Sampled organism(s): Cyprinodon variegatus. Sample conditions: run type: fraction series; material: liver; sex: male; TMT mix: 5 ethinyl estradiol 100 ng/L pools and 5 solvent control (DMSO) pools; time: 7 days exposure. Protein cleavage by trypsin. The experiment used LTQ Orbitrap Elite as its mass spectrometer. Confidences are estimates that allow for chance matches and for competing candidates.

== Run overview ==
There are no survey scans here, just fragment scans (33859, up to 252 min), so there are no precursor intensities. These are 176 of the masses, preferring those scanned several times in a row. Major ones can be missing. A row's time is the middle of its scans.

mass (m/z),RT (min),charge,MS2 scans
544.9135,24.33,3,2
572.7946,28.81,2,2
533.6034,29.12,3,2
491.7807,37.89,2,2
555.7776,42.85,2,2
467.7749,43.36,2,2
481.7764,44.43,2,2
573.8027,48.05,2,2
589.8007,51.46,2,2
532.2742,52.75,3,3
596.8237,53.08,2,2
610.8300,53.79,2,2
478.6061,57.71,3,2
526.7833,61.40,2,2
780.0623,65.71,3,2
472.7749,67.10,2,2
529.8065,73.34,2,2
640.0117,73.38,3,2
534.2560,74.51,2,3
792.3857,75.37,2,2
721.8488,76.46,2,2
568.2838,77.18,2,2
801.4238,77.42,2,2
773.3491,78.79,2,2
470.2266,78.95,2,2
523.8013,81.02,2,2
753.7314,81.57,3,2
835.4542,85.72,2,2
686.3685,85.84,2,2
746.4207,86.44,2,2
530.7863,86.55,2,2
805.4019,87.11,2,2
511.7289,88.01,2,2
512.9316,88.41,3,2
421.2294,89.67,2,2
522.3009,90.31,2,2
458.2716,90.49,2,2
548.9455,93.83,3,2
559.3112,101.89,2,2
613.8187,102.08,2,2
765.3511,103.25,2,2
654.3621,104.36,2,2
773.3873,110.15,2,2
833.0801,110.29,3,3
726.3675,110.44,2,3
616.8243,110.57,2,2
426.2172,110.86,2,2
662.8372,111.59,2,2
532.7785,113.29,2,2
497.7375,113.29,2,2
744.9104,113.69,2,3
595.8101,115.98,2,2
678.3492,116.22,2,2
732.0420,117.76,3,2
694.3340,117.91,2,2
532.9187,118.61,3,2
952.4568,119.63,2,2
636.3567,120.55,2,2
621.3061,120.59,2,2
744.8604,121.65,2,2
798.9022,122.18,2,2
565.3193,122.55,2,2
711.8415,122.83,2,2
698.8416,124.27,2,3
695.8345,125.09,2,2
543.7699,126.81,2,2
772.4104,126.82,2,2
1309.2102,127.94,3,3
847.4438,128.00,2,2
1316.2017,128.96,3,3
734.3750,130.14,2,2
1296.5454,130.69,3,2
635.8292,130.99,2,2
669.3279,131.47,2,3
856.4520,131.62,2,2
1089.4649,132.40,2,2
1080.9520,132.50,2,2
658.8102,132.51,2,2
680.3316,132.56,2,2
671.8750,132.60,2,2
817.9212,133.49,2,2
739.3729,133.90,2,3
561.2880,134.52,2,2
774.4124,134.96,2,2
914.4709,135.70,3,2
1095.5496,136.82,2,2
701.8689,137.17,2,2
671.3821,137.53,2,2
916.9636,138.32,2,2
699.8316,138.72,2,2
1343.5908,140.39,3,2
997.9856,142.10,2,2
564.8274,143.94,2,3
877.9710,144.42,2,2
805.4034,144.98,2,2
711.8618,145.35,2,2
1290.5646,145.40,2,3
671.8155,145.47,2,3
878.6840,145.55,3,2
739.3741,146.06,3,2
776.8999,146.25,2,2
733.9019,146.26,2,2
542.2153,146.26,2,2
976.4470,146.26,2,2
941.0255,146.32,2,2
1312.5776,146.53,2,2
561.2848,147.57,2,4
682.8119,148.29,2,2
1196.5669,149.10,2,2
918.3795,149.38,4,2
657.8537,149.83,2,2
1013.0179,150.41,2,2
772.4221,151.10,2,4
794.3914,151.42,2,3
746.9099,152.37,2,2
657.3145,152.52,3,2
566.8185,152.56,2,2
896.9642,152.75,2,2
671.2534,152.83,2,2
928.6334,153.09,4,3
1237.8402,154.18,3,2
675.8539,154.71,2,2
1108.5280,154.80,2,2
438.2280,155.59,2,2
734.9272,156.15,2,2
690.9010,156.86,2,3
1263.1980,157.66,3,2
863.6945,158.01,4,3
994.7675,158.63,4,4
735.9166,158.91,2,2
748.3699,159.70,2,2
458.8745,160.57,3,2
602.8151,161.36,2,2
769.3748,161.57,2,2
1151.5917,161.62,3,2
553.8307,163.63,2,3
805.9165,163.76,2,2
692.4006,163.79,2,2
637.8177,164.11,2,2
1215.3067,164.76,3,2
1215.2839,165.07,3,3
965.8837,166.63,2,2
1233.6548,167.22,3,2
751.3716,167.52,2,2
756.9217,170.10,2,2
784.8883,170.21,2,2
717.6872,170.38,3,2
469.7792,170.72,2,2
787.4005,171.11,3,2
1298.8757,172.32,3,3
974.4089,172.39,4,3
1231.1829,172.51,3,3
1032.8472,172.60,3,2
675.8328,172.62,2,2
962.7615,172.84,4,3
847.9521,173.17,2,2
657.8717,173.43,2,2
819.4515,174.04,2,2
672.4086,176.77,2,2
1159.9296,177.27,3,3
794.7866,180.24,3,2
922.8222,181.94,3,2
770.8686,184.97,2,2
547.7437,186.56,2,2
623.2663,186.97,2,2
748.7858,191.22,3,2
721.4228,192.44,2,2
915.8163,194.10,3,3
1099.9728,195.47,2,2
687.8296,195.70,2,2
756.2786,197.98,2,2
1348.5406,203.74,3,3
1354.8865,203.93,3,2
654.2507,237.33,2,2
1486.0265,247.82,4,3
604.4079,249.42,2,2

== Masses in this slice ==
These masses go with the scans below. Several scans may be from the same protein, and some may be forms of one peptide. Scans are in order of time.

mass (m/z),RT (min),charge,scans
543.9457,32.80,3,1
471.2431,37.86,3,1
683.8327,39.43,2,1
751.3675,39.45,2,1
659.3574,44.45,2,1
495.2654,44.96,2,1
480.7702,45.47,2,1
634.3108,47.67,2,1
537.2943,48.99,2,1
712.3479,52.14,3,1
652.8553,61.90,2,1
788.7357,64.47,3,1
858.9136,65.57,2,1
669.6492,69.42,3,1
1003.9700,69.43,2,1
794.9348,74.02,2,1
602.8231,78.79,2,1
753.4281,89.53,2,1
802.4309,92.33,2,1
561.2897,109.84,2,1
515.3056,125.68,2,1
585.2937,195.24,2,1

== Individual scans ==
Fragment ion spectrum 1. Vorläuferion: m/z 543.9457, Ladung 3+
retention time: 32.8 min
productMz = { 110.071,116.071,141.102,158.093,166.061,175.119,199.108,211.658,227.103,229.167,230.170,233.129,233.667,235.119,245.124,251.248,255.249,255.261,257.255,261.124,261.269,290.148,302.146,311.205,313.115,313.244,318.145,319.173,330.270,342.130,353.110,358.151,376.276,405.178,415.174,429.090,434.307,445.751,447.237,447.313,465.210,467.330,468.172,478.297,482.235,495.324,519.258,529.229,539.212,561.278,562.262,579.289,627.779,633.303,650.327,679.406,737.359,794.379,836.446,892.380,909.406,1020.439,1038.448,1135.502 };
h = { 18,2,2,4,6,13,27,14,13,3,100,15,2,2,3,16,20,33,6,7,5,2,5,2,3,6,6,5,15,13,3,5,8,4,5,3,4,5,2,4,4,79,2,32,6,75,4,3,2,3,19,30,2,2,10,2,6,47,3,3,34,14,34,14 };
Fragment ions:
- 175.12: y1+
- 319.17: y3+
- 482.24: y4+
- 579.29: y5+
- 290.15: y5++
- 650.33: y6+
- 737.36: y7+
- 794.38: y8+
- 909.41: y9+
- 1038.45: y10+
- 1135.50: y11+
- 495.32: b2+
- 836.45: b5+
- 447.24: b6++
- 158.09: y1-NH3+
- 245.12: y2-NH3+
- 302.15: y3-NH3+
- 465.21: y4-NH3+
- 561.28: y5-H2O+
- 562.26: y5-NH3+
- 633.30: y6-NH3+
- 892.38: y9-NH3+
- 1020.44: y10-H2O+
- 627.78: y12-H2O++
- 478.30: b2-NH3+
- 330.27: a1+
- 467.33: a2+
- 199.11: internal PE-CO
- 227.10: internal PE
- 233.13: internal PY-CO
- 235.12: internal HP
- 261.12: internal PY
- 318.15: internal PYG
- 342.13: internal PED
- 405.18: internal PYGS
- 110.07: immonium H
- 230.17: intact tag
Best candidate: (tmt)-KHPEDGSAPYGSR
Estimated confidence: 85%
Other contenders: K(tmt)HPEDGSAPYGSR 10%
Too few site-determining ions to place the modification firmly.

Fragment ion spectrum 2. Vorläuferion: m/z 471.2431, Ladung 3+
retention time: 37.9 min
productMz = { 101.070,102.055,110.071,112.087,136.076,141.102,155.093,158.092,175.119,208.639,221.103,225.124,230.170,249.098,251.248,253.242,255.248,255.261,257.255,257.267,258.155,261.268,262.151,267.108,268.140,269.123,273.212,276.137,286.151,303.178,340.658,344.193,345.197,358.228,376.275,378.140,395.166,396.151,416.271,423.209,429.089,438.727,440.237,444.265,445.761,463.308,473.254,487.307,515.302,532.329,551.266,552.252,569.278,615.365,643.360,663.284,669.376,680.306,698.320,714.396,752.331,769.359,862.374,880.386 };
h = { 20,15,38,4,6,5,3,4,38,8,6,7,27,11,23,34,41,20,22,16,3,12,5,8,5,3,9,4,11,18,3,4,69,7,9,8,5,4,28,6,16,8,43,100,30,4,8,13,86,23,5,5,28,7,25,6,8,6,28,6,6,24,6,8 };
Fragment ions:
- 175.12: y1+
- 303.18: y2+
- 440.24: y3+
- 569.28: y4+
- 698.32: y5+
- 769.36: y6+
- 345.20: b1+
- 444.27: b2+
- 515.30: b3+
- 643.36: b4+
- 714.40: b5+
- 158.09: y1-NH3+
- 286.15: y2-NH3+
- 423.21: y3-NH3+
- 551.27: y4-H2O+
- 552.25: y4-NH3+
- 276.14: y4-H2O++
- 680.31: y5-H2O+
- 340.66: y5-H2O++
- 752.33: y6-NH3+
- 880.39: y7-NH3+
- 416.27: a2+
- 487.31: a3+
- 615.37: a4+
- 249.10: internal EH-H2O
- 267.11: internal EH
- 378.14: internal EEH-H2O
- 395.17: internal EHQ
- 396.15: internal EEH
- 101.07: immonium Q
- 102.06: immonium E
- 110.07: immonium H
- 112.09: immonium R-NH3
- 230.17: intact tag
Best candidate: (tmt)-DVAQAEEHQR
Estimated confidence: 99%

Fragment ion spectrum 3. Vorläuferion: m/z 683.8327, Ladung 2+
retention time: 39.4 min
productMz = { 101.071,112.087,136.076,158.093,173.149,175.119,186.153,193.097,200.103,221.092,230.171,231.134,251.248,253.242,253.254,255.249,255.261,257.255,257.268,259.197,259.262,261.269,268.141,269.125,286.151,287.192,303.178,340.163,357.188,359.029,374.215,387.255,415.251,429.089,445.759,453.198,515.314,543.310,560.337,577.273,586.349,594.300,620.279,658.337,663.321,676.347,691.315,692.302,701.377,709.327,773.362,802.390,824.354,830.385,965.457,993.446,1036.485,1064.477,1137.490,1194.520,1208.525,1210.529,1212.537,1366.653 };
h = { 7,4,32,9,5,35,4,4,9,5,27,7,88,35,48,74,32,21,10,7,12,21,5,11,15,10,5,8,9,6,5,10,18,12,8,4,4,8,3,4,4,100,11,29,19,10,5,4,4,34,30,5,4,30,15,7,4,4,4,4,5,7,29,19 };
Fragment ions:
- 175.12: y1+
- 303.18: y2+
- 374.22: y3+
- 594.30: y5+
- 709.33: y6+
- 824.35: y7+
- 287.19: b1+
- 415.25: b2+
- 543.31: b3+
- 658.34: b4+
- 773.36: b5+
- 830.39: b6+
- 993.45: b7+
- 1064.48: b8+
- 158.09: y1-NH3+
- 286.15: y2-NH3+
- 357.19: y3-NH3+
- 577.27: y5-NH3+
- 692.30: y6-NH3+
- 259.20: a1+
- 387.26: a2+
- 515.31: a3+
- 802.39: a6+
- 965.46: a7+
- 1036.49: a8+
- 1366.65: precursor+
- 193.10: internal GY-CO
- 200.10: internal AQ
- 221.09: internal GY
- 101.07: immonium Q
- 112.09: immonium R-NH3
- 136.08: immonium Y
- 230.17: intact tag
Best candidate: (tmt)-GQQDN(deam)GYAQR
Estimated confidence: 99%

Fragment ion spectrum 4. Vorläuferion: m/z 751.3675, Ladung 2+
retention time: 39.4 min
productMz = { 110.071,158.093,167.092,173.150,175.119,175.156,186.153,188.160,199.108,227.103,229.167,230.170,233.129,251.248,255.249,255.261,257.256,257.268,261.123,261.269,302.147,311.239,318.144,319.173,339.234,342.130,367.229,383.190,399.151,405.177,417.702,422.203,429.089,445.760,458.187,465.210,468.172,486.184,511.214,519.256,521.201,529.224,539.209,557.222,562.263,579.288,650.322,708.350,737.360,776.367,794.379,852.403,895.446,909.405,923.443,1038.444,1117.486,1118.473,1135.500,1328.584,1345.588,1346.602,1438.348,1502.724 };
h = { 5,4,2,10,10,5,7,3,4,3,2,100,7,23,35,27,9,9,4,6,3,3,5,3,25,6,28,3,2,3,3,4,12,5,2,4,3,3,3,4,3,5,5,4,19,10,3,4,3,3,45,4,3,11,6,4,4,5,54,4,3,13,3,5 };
Compared with scan 1, the neutral mass is about 128.09 Da lighter. Shared peaks include scan 1's y3+, y5+, y6+, y7+, y8+, y9+, y10+ and y11+. Shifted by that mass: scan 1's b2+ to 367.23 (b1+ here), b5+ to 708.35 (b4+ here).
Fragment ions:
- 175.12: y1+
- 319.17: y3+
- 579.29: y5+
- 650.32: y6+
- 737.36: y7+
- 794.38: y8+
- 909.41: y9+
- 1038.44: y10+
- 1135.50: y11+
- 367.23: b1+
- 708.35: b4+
- 852.40: b6+
- 923.44: b7+
- 158.09: y1-NH3+
- 302.15: y3-NH3+
- 465.21: y4-NH3+
- 562.26: y5-NH3+
- 776.37: y8-H2O+
- 511.21: y10-NH3++
- 1117.49: y11-H2O+
- 1118.47: y11-NH3+
- 417.70: b6-H2O++
- 339.23: a1+
- 895.45: a7+
- 199.11: internal PE-CO
- 227.10: internal PE
- 233.13: internal PY-CO
- 261.12: internal PY
- 318.14: internal PYG
- 342.13: internal PED
- 399.15: internal PEDG
- 405.18: internal PYGS
- 486.18: internal PEDGS
- 557.22: internal PEDGSA
- 110.07: immonium H
- 230.17: intact tag
Best candidate: (tmt)-HPEDGSAPYGSR
Estimated confidence: 99%

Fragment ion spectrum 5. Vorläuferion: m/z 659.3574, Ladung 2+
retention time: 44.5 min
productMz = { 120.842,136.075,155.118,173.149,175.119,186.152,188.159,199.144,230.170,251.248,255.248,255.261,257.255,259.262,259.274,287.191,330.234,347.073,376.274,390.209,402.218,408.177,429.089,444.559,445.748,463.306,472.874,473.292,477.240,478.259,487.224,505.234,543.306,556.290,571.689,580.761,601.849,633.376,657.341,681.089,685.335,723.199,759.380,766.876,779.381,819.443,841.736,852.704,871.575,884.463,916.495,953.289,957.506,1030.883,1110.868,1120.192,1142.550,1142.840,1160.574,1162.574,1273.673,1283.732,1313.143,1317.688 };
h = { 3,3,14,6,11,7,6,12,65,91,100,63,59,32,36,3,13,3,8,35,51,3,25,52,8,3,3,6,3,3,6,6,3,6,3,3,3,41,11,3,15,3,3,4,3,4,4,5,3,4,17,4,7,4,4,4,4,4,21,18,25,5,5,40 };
Fragment ions:
- 376.27: y1+
- 463.31: y2+
- 633.38: y4+
- 819.44: y6+
- 916.50: y7+
- 287.19: b1+
- 402.22: b2+
- 556.29: b4+
- 685.34: b5+
- 657.34: a5+
- 230.17: intact tag
Best candidate: (tmt)-GDPGEP(ox)GSK(tmt)
Estimated confidence: 40%

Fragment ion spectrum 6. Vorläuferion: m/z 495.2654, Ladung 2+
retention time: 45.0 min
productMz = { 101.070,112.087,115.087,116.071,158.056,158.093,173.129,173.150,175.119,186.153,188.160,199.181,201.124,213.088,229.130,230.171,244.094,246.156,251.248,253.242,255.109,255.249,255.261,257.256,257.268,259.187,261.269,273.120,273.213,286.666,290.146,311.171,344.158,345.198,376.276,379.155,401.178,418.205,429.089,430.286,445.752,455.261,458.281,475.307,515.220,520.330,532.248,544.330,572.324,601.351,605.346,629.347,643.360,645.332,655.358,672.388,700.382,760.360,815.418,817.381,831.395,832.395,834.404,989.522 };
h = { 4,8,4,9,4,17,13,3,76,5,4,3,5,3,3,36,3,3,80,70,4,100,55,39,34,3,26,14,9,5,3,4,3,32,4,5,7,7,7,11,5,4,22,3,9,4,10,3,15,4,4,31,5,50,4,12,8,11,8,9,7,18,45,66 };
Fragment ions:
- 175.12: y1+
- 290.15: y2+
- 418.21: y4+
- 532.25: y5+
- 645.33: y6+
- 345.20: b1+
- 458.28: b2+
- 572.32: b3+
- 629.35: b4+
- 700.38: b5+
- 815.42: b6+
- 158.09: y1-NH3+
- 273.12: y2-NH3+
- 344.16: y3-NH3+
- 401.18: y4-NH3+
- 515.22: y5-NH3+
- 430.29: a2+
- 544.33: a3+
- 601.35: a4+
- 672.39: a5+
- 989.52: precursor+
- 244.09: internal GAD
- 112.09: immonium R-NH3
- 230.17: intact tag
Best candidate: (tmt)-DLNGADR
Estimated confidence: 90%

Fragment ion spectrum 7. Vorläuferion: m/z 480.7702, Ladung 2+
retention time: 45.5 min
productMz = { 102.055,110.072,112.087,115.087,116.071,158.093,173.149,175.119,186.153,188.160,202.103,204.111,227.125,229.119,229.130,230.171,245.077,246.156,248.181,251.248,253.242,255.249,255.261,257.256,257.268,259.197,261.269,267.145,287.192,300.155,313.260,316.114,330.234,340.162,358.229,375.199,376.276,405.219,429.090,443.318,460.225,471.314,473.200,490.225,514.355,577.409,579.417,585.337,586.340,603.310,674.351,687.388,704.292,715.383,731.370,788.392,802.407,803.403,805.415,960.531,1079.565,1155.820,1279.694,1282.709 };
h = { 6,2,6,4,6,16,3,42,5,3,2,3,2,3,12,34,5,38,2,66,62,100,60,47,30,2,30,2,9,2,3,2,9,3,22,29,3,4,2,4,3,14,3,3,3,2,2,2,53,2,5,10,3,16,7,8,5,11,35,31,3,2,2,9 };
Fragment ions:
- 175.12: y1+
- 246.16: y2+
- 375.20: y3+
- 490.23: y4+
- 603.31: y5+
- 674.35: y6+
- 287.19: b1+
- 358.23: b2+
- 471.31: b3+
- 586.34: b4+
- 715.38: b5+
- 158.09: y1-NH3+
- 229.13: y2-NH3+
- 473.20: y4-NH3+
- 259.20: a1+
- 330.23: a2+
- 443.32: a3+
- 687.39: a5+
- 960.53: precursor+
- 300.16: internal AID
- 316.11: internal DEA
- 102.06: immonium E
- 112.09: immonium R-NH3
- 230.17: intact tag
Best candidate: (tmt)-GAIDEAR
Estimated confidence: 95%

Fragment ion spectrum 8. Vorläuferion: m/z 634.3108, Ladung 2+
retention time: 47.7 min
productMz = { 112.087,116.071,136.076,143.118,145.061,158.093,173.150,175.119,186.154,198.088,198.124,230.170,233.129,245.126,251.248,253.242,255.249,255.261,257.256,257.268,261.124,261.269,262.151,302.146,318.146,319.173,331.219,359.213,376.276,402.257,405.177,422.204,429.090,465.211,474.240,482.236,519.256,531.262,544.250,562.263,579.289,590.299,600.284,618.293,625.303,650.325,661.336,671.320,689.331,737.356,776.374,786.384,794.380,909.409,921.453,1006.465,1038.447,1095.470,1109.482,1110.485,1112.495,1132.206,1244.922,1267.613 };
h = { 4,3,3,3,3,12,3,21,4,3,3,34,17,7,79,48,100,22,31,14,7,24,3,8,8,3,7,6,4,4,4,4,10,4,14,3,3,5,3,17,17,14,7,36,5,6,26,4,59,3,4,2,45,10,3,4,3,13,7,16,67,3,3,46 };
Relative to scan 4, this peptide measures about 234.11 Da lighter. Recurring here: that scan's y1+, y3+, y5+, y6+, y7+, y8+ and y9+. Shifted by that mass: scan 4's b4+ to 474.24 (b2+ here), b6+ to 618.29 (b4+ here), b7+ to 689.33 (b5+ here).
Fragment ions:
- 175.12: y1+
- 262.15: y2+
- 319.17: y3+
- 482.24: y4+
- 579.29: y5+
- 650.33: y6+
- 737.36: y7+
- 794.38: y8+
- 909.41: y9+
- 359.21: b1+
- 474.24: b2+
- 531.26: b3+
- 618.29: b4+
- 689.33: b5+
- 786.38: b6+
- 1006.47: b8+
- 158.09: y1-NH3+
- 245.13: y2-NH3+
- 302.15: y3-NH3+
- 465.21: y4-NH3+
- 562.26: y5-NH3+
- 776.37: y8-H2O+
- 600.28: b4-H2O+
- 671.32: b5-H2O+
- 331.22: a1+
- 590.30: a4+
- 661.34: a5+
- 625.30: precursor-H2O++
- 1267.61: precursor+
- 318.15: internal PYG
- 405.18: internal PYGS
- 112.09: immonium R-NH3
- 136.08: immonium Y
- 230.17: intact tag
Best candidate: (tmt)-EDGSAPYGSR
Estimated confidence: 99%

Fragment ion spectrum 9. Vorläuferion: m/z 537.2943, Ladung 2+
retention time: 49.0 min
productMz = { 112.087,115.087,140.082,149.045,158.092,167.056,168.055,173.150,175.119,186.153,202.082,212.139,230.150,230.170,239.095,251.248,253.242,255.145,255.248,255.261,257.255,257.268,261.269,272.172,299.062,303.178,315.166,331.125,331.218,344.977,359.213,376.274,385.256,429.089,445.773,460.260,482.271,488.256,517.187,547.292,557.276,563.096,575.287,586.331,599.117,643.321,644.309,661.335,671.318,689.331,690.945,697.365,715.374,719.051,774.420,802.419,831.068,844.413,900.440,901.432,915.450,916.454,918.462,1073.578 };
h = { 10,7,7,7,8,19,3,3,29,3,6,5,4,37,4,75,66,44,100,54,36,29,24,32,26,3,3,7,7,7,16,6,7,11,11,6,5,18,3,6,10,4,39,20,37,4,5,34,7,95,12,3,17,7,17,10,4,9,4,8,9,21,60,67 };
Fragment ions:
- 175.12: y1+
- 272.17: y2+
- 385.26: y3+
- 586.33: y5+
- 715.37: y6+
- 359.21: b1+
- 488.26: b2+
- 575.29: b3+
- 689.33: b4+
- 802.42: b5+
- 158.09: y1-NH3+
- 255.15: y2-NH3+
- 482.27: y4-NH3+
- 697.37: y6-H2O+
- 557.28: b3-H2O+
- 671.32: b4-H2O+
- 331.22: a1+
- 460.26: a2+
- 547.29: a3+
- 661.34: a4+
- 774.42: a5+
- 1073.58: precursor+
- 315.17: internal SNI
- 331.13: internal ESN
- 112.09: immonium R-NH3
- 230.17: intact tag
Best candidate: (tmt)-EESNIPR
Estimated confidence: 99%

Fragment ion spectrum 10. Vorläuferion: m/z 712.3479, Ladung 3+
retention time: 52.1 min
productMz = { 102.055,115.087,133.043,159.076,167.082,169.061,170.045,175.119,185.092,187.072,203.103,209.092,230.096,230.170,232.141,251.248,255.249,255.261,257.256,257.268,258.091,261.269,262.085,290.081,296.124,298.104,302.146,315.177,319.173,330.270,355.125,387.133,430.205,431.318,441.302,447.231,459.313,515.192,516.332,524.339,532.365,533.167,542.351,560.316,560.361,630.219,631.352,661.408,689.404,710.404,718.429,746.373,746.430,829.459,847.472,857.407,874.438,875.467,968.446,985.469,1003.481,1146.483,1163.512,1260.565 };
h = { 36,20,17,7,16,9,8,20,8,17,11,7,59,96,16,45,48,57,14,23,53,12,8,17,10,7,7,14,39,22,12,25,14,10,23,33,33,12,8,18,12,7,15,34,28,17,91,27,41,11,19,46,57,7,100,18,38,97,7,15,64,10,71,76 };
Fragment ions:
- 175.12: y1+
- 232.14: y2+
- 319.17: y3+
- 447.23: y4+
- 560.32: y5+
- 631.35: y6+
- 746.37: y7+
- 874.44: y8+
- 1003.48: y9+
- 1163.51: y10+
- 1260.57: y11+
- 459.31: b2+
- 560.36: b3+
- 689.40: b4+
- 746.43: b5+
- 875.47: b6+
- 302.15: y3-NH3+
- 430.21: y4-NH3+
- 857.41: y8-NH3+
- 985.47: y9-H2O+
- 1146.48: y10-NH3+
- 441.30: b2-H2O+
- 542.35: b3-H2O+
- 330.27: a1+
- 431.32: a2+
- 532.37: a3+
- 661.41: a4+
- 718.43: a5+
- 847.47: a6+
- 159.08: internal EG-CO
- 169.06: internal EG-H2O
- 185.09: internal TT-H2O
- 187.07: internal EG
- 203.10: internal TT
- 230.10: internal PC(cam)-CO
- 258.09: internal PC(cam)
- 262.09: internal C(cam)E-CO
- 290.08: internal C(cam)E
- 387.13: internal EPC(cam)
- 515.19: internal PC(cam)EQ
- 533.17: internal C(cam)EQD
- 630.22: internal PC(cam)EQD
- 102.06: immonium E
- 133.04: immonium C(cam)
- 230.17: intact tag
Best candidate: K(tmt)TTEGEPC(cam)EQDALQSGR
Estimated confidence: 95%

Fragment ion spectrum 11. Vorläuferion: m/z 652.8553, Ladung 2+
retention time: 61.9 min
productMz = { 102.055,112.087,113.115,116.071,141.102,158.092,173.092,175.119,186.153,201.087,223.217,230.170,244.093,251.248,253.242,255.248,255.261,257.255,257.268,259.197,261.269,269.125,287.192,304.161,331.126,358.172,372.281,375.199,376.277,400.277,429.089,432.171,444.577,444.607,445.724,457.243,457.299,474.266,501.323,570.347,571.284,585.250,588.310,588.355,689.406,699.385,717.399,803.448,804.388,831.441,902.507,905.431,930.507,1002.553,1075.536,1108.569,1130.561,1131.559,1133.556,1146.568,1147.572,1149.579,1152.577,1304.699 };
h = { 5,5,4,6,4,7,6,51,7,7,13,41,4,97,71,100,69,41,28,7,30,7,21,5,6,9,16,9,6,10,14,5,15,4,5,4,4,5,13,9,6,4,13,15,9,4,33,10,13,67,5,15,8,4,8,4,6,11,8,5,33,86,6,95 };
Fragment ions:
- 175.12: y1+
- 304.16: y2+
- 375.20: y3+
- 474.27: y4+
- 588.31: y5+
- 804.39: y7+
- 905.43: y8+
- 287.19: b1+
- 400.28: b2+
- 501.32: b3+
- 588.36: b4+
- 717.40: b5+
- 831.44: b6+
- 930.51: b7+
- 158.09: y1-NH3+
- 358.17: y3-NH3+
- 457.24: y4-NH3+
- 571.28: y5-NH3+
- 570.35: b4-H2O+
- 699.39: b5-H2O+
- 259.20: a1+
- 372.28: a2+
- 689.41: a5+
- 803.45: a6+
- 1304.70: precursor+
- 331.13: internal SEN
- 432.17: internal TSEN
- 102.06: immonium E
- 112.09: immonium R-NH3
- 230.17: intact tag
Best candidate: (tmt)-GITSENVAER
Estimated confidence: 99%

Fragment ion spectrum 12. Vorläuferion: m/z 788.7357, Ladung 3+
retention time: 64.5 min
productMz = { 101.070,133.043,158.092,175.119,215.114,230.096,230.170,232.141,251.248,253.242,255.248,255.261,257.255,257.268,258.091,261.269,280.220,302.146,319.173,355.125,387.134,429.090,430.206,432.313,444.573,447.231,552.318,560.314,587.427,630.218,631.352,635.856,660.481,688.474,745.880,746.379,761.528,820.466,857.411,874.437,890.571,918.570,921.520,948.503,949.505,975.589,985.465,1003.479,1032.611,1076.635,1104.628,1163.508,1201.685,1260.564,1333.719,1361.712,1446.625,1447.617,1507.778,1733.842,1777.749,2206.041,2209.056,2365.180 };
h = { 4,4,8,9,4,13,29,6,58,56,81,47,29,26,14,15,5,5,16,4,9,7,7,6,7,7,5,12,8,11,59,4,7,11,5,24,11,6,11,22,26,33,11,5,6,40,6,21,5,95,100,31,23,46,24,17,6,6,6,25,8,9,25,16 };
Relative to scan 10, this peptide measures about 229.16 Da heavier. The peaks in common include scan 10's y4+, y5+, y6+, y7+, y8+, y9+, y10+ and y11+. Moved by the same mass: that scan's b2+ to 688.47, b4+ to 918.57, b5+ to 975.59, b6+ to 1104.63.
Fragment ions:
- 175.12: y1+
- 232.14: y2+
- 319.17: y3+
- 447.23: y4+
- 560.31: y5+
- 631.35: y6+
- 746.38: y7+
- 874.44: y8+
- 1003.48: y9+
- 1163.51: y10+
- 1260.56: y11+
- 1446.63: y13+
- 1777.75: y16+
- 587.43: b1+
- 688.47: b2+
- 918.57: b4+
- 975.59: b5+
- 1104.63: b6+
- 1201.69: b7+
- 1361.71: b8+
- 745.88: b9++
- 1733.84: b11+
- 158.09: y1-NH3+
- 215.11: y2-NH3+
- 302.15: y3-NH3+
- 430.21: y4-NH3+
- 857.41: y8-NH3+
- 985.47: y9-H2O+
- 660.48: a2+
- 761.53: a3+
- 890.57: a4+
- 1076.64: a6+
- 1333.72: a8+
- 230.10: internal PC(cam)-CO
- 258.09: internal PC(cam)
- 387.13: internal EPC(cam)
- 630.22: internal PC(cam)EQD
- 101.07: immonium Q
- 133.04: immonium C(cam)
- 230.17: intact tag
- 1447.62: y13+ iso1
Best candidate: (tmt)-K(tmt)TTEGEPC(cam)EQDALQSGR
Estimated confidence: 99%

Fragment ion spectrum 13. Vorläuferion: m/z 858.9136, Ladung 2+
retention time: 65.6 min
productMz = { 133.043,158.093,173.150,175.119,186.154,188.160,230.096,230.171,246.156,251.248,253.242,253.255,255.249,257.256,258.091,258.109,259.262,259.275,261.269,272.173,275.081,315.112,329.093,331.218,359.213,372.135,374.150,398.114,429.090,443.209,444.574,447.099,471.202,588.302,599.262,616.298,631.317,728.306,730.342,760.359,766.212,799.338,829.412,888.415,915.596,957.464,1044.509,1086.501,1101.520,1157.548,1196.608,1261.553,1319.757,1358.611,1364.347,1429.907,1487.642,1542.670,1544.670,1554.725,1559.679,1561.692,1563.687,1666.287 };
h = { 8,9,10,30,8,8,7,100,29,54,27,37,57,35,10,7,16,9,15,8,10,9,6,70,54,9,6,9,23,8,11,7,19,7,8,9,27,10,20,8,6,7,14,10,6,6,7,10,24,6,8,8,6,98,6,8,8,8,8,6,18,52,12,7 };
Fragment ions:
- 175.12: y1+
- 246.16: y2+
- 631.32: y6+
- 760.36: y7+
- 888.42: y8+
- 1044.51: y10+
- 1101.52: y11+
- 1261.55: y12+
- 1358.61: y13+
- 359.21: b1+
- 616.30: b3+
- 730.34: b5+
- 829.41: b6+
- 957.46: b7+
- 1086.50: b8+
- 1157.55: b9+
- 158.09: y1-NH3+
- 331.22: a1+
- 588.30: a3+
- 275.08: internal C(cam)GG
- 315.11: internal PC(cam)G
- 372.14: internal PC(cam)GG
- 374.15: internal C(cam)GGV
- 471.20: internal PC(cam)GGV
- 599.26: internal PC(cam)GGVQ
- 133.04: immonium C(cam)
- 230.17: intact tag
Best candidate: (tmt)-EPC(cam)GGVQEAANEAR
Estimated confidence: 99%

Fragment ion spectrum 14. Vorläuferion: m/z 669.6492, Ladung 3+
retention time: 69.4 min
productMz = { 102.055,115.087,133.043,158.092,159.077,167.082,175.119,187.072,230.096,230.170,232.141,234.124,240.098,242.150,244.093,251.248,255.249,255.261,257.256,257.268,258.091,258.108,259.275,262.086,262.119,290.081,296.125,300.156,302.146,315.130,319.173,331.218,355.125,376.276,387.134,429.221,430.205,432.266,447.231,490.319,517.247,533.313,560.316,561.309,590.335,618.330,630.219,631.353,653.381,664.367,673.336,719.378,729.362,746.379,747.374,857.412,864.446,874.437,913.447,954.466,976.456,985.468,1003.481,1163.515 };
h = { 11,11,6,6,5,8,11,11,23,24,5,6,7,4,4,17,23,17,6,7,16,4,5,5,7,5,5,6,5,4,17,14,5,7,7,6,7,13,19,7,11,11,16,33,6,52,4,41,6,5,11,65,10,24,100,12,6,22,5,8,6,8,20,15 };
Compared with scan 10, this peptide measures about 128.10 Da lighter. Shared peaks include that scan's y3+, y4+, y5+, y6+, y7+, y8+, y9+ and y10+. Moved by the same mass: scan 10's b2+ to 331.22 (b1+ here), b3+ to 432.27 (b2+ here), b4+ to 561.31 (b3+ here), b5+ to 618.33 (b4+ here), b6+ to 747.37 (b5+ here).
Fragment ions:
- 175.12: y1+
- 232.14: y2+
- 319.17: y3+
- 447.23: y4+
- 560.32: y5+
- 631.35: y6+
- 746.38: y7+
- 874.44: y8+
- 1003.48: y9+
- 1163.52: y10+
- 331.22: b1+
- 432.27: b2+
- 561.31: b3+
- 618.33: b4+
- 747.37: b5+
- 158.09: y1-NH3+
- 302.15: y3-NH3+
- 429.22: y4-H2O+
- 430.21: y4-NH3+
- 857.41: y8-NH3+
- 985.47: y9-H2O+
- 729.36: b5-H2O+
- 533.31: a3+
- 590.34: a4+
- 719.38: a5+
- 159.08: internal EG-CO
- 187.07: internal EG
- 230.10: internal PC(cam)-CO
- 240.10: internal EQ-H2O
- 242.15: internal LQ
- 244.09: internal QD
- 258.09: internal PC(cam)
- 258.11: internal EQ
- 262.09: internal C(cam)E-CO
- 290.08: internal C(cam)E
- 300.16: internal DAL
- 315.13: internal QDA
- 387.13: internal EPC(cam)
- 630.22: internal PC(cam)EQD
- 102.06: immonium E
- 133.04: immonium C(cam)
- 230.17: intact tag
Best candidate: (tmt)-TTEGEPC(cam)EQDALQSGR
Estimated confidence: 99%

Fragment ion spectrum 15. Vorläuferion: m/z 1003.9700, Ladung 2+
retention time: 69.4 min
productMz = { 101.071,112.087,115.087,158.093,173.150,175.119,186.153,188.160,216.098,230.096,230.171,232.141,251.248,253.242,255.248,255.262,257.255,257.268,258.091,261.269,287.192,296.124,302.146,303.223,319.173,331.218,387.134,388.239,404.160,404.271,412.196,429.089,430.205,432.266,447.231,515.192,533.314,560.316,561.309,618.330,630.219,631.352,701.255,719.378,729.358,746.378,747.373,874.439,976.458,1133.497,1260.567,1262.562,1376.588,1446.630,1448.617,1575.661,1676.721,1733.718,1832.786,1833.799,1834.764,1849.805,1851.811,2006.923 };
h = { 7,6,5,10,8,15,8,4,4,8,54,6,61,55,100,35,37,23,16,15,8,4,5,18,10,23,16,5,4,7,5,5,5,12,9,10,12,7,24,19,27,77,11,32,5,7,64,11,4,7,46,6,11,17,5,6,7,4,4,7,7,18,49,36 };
The same neutral mass as scan 14, in a different charge state and at about the same time. The peaks in common include scan 14's y1+, y2+, y3+, y4+, y5+, y6+, y7+ and y8+.
Fragment ions:
- 175.12: y1+
- 232.14: y2+
- 319.17: y3+
- 447.23: y4+
- 560.32: y5+
- 631.35: y6+
- 746.38: y7+
- 874.44: y8+
- 1260.57: y11+
- 1446.63: y13+
- 1575.66: y14+
- 1676.72: y15+
- 331.22: b1+
- 432.27: b2+
- 561.31: b3+
- 618.33: b4+
- 747.37: b5+
- 1133.50: b8+
- 1376.59: b10+
- 158.09: y1-NH3+
- 302.15: y3-NH3+
- 430.21: y4-NH3+
- 729.36: b5-H2O+
- 303.22: a1+
- 404.27: a2+
- 533.31: a3+
- 719.38: a5+
- 2006.92: precursor+
- 387.13: internal EPC(cam)
- 515.19: internal PC(cam)EQ
- 630.22: internal PC(cam)EQD
- 701.26: internal PC(cam)EQDA
- 101.07: immonium Q
- 112.09: immonium R-NH3
- 230.17: intact tag
Best candidate: (tmt)-TTEGEPC(cam)EQDALQSGR
Estimated confidence: 99%

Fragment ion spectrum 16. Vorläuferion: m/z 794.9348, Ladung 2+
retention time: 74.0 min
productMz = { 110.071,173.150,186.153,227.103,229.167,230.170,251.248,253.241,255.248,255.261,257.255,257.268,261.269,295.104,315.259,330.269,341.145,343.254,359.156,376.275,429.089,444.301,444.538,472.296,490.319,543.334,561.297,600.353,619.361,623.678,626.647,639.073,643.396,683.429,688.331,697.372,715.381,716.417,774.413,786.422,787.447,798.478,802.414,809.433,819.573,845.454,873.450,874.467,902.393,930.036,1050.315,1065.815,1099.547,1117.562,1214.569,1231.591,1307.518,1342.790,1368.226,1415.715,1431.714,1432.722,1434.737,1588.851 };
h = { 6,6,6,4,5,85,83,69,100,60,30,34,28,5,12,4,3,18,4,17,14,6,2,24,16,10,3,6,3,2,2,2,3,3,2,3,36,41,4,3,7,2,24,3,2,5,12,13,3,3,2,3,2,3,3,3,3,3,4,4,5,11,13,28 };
Fragment ions:
- 376.28: y1+
- 490.32: y2+
- 619.36: y3+
- 716.42: y4+
- 787.45: y5+
- 1117.56: y9+
- 343.25: b1+
- 472.30: b2+
- 543.33: b3+
- 600.35: b4+
- 715.38: b5+
- 802.41: b6+
- 873.45: b7+
- 1099.55: b9+
- 697.37: b5-H2O+
- 315.26: a1+
- 444.30: a2+
- 774.41: a6+
- 845.45: a7+
- 786.42: precursor-NH3++
- 1588.85: precursor+
- 341.15: internal PEN
- 230.17: intact tag
Best candidate: (tmt)-LEAGDSAPENK(tmt)
Estimated confidence: 99%

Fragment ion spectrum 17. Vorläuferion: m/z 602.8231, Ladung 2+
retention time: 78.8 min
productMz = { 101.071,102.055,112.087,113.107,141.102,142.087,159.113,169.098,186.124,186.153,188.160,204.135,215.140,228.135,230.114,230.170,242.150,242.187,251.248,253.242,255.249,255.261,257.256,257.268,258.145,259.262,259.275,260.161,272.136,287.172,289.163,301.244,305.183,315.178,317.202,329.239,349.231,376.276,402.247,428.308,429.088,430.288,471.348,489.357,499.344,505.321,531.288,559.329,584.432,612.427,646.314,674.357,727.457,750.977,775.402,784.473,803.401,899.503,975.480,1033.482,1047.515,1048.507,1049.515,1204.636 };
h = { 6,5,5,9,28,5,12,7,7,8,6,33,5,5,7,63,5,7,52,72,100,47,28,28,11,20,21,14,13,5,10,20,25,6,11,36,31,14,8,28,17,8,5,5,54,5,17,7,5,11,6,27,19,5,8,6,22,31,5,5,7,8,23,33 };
Fragment ions:
- 289.16: y2+
- 402.25: y3+
- 531.29: y4+
- 646.31: y5+
- 317.20: b1+
- 430.29: b2+
- 559.33: b3+
- 674.36: b4+
- 803.40: b5+
- 272.14: y2-NH3+
- 775.40: a5+
- 1204.64: precursor+
- 102.06: immonium E
- 112.09: immonium R-NH3
- 230.17: intact tag
Best candidate: (tmt)-SLEDEINR
Estimated confidence: 90%

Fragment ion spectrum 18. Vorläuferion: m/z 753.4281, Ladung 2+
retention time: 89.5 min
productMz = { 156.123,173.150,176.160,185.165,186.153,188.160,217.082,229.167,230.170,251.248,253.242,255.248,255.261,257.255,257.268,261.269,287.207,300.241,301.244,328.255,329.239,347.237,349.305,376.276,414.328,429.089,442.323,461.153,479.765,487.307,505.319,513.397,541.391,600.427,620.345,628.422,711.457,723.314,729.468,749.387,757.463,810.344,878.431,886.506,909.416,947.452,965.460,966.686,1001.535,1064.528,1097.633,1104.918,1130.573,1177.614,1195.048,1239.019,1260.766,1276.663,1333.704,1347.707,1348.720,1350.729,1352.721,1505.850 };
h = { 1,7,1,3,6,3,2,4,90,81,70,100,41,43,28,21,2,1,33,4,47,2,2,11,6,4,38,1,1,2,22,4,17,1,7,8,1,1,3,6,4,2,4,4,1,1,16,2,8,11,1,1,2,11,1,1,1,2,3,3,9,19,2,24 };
Fragment ions:
- 376.28: y1+
- 505.32: y2+
- 620.35: y3+
- 749.39: y4+
- 878.43: y5+
- 965.46: y6+
- 1064.53: y7+
- 1177.61: y8+
- 329.24: b1+
- 442.32: b2+
- 541.39: b3+
- 628.42: b4+
- 757.46: b5+
- 886.51: b6+
- 1001.54: b7+
- 1130.57: b8+
- 487.31: y2-H2O+
- 947.45: y6-H2O+
- 301.24: a1+
- 414.33: a2+
- 513.40: a3+
- 600.43: a4+
- 729.47: a5+
- 1505.85: precursor+
- 461.15: internal SEED
- 230.17: intact tag
Best candidate: (tmt)-VLVSEEDEK(tmt)
Estimated confidence: 99%

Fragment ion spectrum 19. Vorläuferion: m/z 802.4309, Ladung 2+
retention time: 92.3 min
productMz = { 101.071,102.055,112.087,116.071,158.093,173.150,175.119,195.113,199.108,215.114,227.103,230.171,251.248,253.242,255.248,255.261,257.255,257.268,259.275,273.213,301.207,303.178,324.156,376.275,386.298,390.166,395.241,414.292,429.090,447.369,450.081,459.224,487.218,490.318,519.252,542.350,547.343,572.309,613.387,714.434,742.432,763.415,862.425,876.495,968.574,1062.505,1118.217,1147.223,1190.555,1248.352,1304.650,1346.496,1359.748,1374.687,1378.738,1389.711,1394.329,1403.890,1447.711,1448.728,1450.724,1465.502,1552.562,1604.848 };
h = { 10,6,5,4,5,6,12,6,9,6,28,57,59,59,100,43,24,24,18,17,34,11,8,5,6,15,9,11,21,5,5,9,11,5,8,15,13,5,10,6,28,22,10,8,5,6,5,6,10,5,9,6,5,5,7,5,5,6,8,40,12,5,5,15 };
Fragment ions:
- 175.12: y1+
- 303.18: y3+
- 519.25: y5+
- 862.43: y8+
- 1062.51: y10+
- 1190.56: y11+
- 301.21: b1+
- 414.29: b2+
- 542.35: b3+
- 613.39: b4+
- 742.43: b5+
- 158.09: y1-NH3+
- 215.11: y2-NH3+
- 273.21: a1+
- 386.30: a2+
- 714.43: a5+
- 101.07: immonium Q
- 102.06: immonium E
- 112.09: immonium R-NH3
- 230.17: intact tag
Best candidate: (tmt)-ALQAELTESEAGR
Estimated confidence: 99%

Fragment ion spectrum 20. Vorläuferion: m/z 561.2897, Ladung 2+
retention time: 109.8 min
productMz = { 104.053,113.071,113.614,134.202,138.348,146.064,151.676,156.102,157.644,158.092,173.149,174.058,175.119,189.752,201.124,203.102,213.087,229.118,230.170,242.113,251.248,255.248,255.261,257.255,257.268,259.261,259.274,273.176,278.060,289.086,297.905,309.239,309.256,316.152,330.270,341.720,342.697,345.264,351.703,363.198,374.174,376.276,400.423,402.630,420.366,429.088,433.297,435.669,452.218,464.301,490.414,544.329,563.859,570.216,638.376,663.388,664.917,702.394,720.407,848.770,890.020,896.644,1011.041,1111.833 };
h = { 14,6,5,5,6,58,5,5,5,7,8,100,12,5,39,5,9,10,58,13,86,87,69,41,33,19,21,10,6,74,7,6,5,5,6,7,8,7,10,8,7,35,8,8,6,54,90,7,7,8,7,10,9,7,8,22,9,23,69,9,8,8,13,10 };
Fragment ions:
- 376.28: y1+
- 433.30: y2+
- 663.39: y4+
- 720.41: y5+
- 174.06: b1+
- 289.09: b2+
- 544.33: y3-H2O+
- 702.39: y5-H2O+
- 351.70: y5-H2O++
- 146.06: a1+
- 374.17: a3+
- 104.05: immonium M
- 230.17: intact tag
Best candidate: (ac)-MDLGTEGK(tmt)
Estimated confidence: 90%

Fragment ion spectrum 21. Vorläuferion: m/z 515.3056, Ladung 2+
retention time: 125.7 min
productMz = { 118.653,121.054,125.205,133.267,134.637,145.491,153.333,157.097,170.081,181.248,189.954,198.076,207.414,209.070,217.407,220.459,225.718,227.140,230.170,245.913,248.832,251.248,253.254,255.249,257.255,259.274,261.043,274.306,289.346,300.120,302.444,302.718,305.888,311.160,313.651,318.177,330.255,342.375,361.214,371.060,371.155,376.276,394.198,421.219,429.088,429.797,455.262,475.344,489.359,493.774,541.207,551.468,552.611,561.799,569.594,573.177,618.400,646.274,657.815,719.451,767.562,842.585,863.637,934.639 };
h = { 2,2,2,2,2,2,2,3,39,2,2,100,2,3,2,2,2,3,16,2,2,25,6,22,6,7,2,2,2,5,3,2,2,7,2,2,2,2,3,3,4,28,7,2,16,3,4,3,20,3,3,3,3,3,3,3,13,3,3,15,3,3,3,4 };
Fragment ions: none made
Best candidate: none found

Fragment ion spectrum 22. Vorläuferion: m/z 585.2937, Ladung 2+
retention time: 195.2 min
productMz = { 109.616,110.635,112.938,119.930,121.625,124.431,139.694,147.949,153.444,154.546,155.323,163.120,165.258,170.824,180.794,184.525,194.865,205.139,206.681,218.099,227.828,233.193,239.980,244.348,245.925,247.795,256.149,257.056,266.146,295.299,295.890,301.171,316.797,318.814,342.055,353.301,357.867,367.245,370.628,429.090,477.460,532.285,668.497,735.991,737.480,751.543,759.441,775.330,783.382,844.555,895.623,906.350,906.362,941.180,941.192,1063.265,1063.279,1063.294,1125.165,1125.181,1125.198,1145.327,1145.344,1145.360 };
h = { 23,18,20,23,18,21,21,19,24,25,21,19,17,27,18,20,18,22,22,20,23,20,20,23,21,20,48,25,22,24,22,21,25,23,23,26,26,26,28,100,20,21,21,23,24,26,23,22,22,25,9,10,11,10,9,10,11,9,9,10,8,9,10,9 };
Fragment ions: none made
Best candidate: unknown

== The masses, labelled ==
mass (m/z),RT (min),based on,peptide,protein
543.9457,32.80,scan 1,(tmt)-KHPEDGSAPYGSR (site uncertain),"Fructose-1,6-bisphosphatase 1 (A0A3Q2C6C7)"
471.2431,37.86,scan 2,(tmt)-DVAQAEEHQR,Sorting nexin (A0A3Q2CCK5)
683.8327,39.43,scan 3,(tmt)-GQQDN(deam)GYAQR,"Collagen, type VI, alpha 1 (A0A3Q2E7W9)"
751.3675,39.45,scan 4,(tmt)-HPEDGSAPYGSR,"Fructose-1,6-bisphosphatase 1 (A0A3Q2C6C7)"
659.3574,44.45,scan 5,(tmt)-GDPGEP(ox)GSK(tmt) (only a guess),"Collagen, type VI, alpha 1 (A0A3Q2E7W9), if the peptide is right"
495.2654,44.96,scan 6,(tmt)-DLNGADR,Adenine phosphoribosyltransferase (A0A3Q2CGX3)
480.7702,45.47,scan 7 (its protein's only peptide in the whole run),(tmt)-GAIDEAR,Probable serine carboxypeptidase CPVL (A0A3Q2E5B4) (rests on one peptide)
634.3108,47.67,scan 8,(tmt)-EDGSAPYGSR,"Fructose-1,6-bisphosphatase 1 (A0A3Q2C6C7)"
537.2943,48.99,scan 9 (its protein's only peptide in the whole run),(tmt)-EESNIPR,Holocytochrome c-type synthase (A0A3Q2DLV7) (rests on one peptide)
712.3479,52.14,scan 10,K(tmt)TTEGEPC(cam)EQDALQSGR,"Fructose-1,6-bisphosphatase 1 (A0A3Q2C6C7)"
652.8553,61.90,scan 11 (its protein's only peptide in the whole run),(tmt)-GITSENVAER,Acetyl-CoA acyltransferase 1 (A0A3Q2CLQ9) (rests on one peptide)
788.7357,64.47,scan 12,(tmt)-K(tmt)TTEGEPC(cam)EQDALQSGR,"Fructose-1,6-bisphosphatase 1 (A0A3Q2C6C7)"
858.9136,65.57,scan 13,(tmt)-EPC(cam)GGVQEAANEAR,"Collagen, type VI, alpha 1 (A0A3Q2E7W9)"
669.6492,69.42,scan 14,(tmt)-TTEGEPC(cam)EQDALQSGR,"Fructose-1,6-bisphosphatase 1 (A0A3Q2C6C7)"
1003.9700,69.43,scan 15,(tmt)-TTEGEPC(cam)EQDALQSGR,"Fructose-1,6-bisphosphatase 1 (A0A3Q2C6C7)"
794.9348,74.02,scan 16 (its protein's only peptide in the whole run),(tmt)-LEAGDSAPENK(tmt),"NADH dehydrogenase [ubiquinone] iron-sulfur protein 3, mitochondrial (A0A3Q2DSV9) (rests on one peptide)"
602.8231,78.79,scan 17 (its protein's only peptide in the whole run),(tmt)-SLEDEINR,NPC1 like intracellular cholesterol transporter 1 (A0A3Q2CDA1) (rests on one peptide)
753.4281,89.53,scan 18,(tmt)-VLVSEEDEK(tmt),"Fructose-1,6-bisphosphatase 1 (A0A3Q2C6C7)"
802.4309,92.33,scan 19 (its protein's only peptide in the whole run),(tmt)-ALQAELTESEAGR,Sepiapterin reductase (A0A3Q2CKN0) (rests on one peptide)
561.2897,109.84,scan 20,(ac)-MDLGTEGK(tmt),Adenine phosphoribosyltransferase (A0A3Q2CGX3)
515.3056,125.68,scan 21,no label,-
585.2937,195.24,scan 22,no label,-

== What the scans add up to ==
- Scans 1, 4, 8, 10, 12, 14, 15 and 18: 6 peptides of Fructose-1,6-bisphosphatase 1 (A0A3Q2C6C7). These scans cover residues 117-125, 165-181 and 255-267 of its 360 residues.
- Scans 3 and 13: 2 peptides of Collagen, type VI, alpha 1 (A0A3Q2E7W9). These scans cover residues 145-158 and 908-917 of its 944 residues. Scan 5 may belong here too.
- Scans 6 and 20: 2 peptides of Adenine phosphoribosyltransferase (A0A3Q2CGX3). These scans cover residues 1-8 and 163-169 of its 181 residues.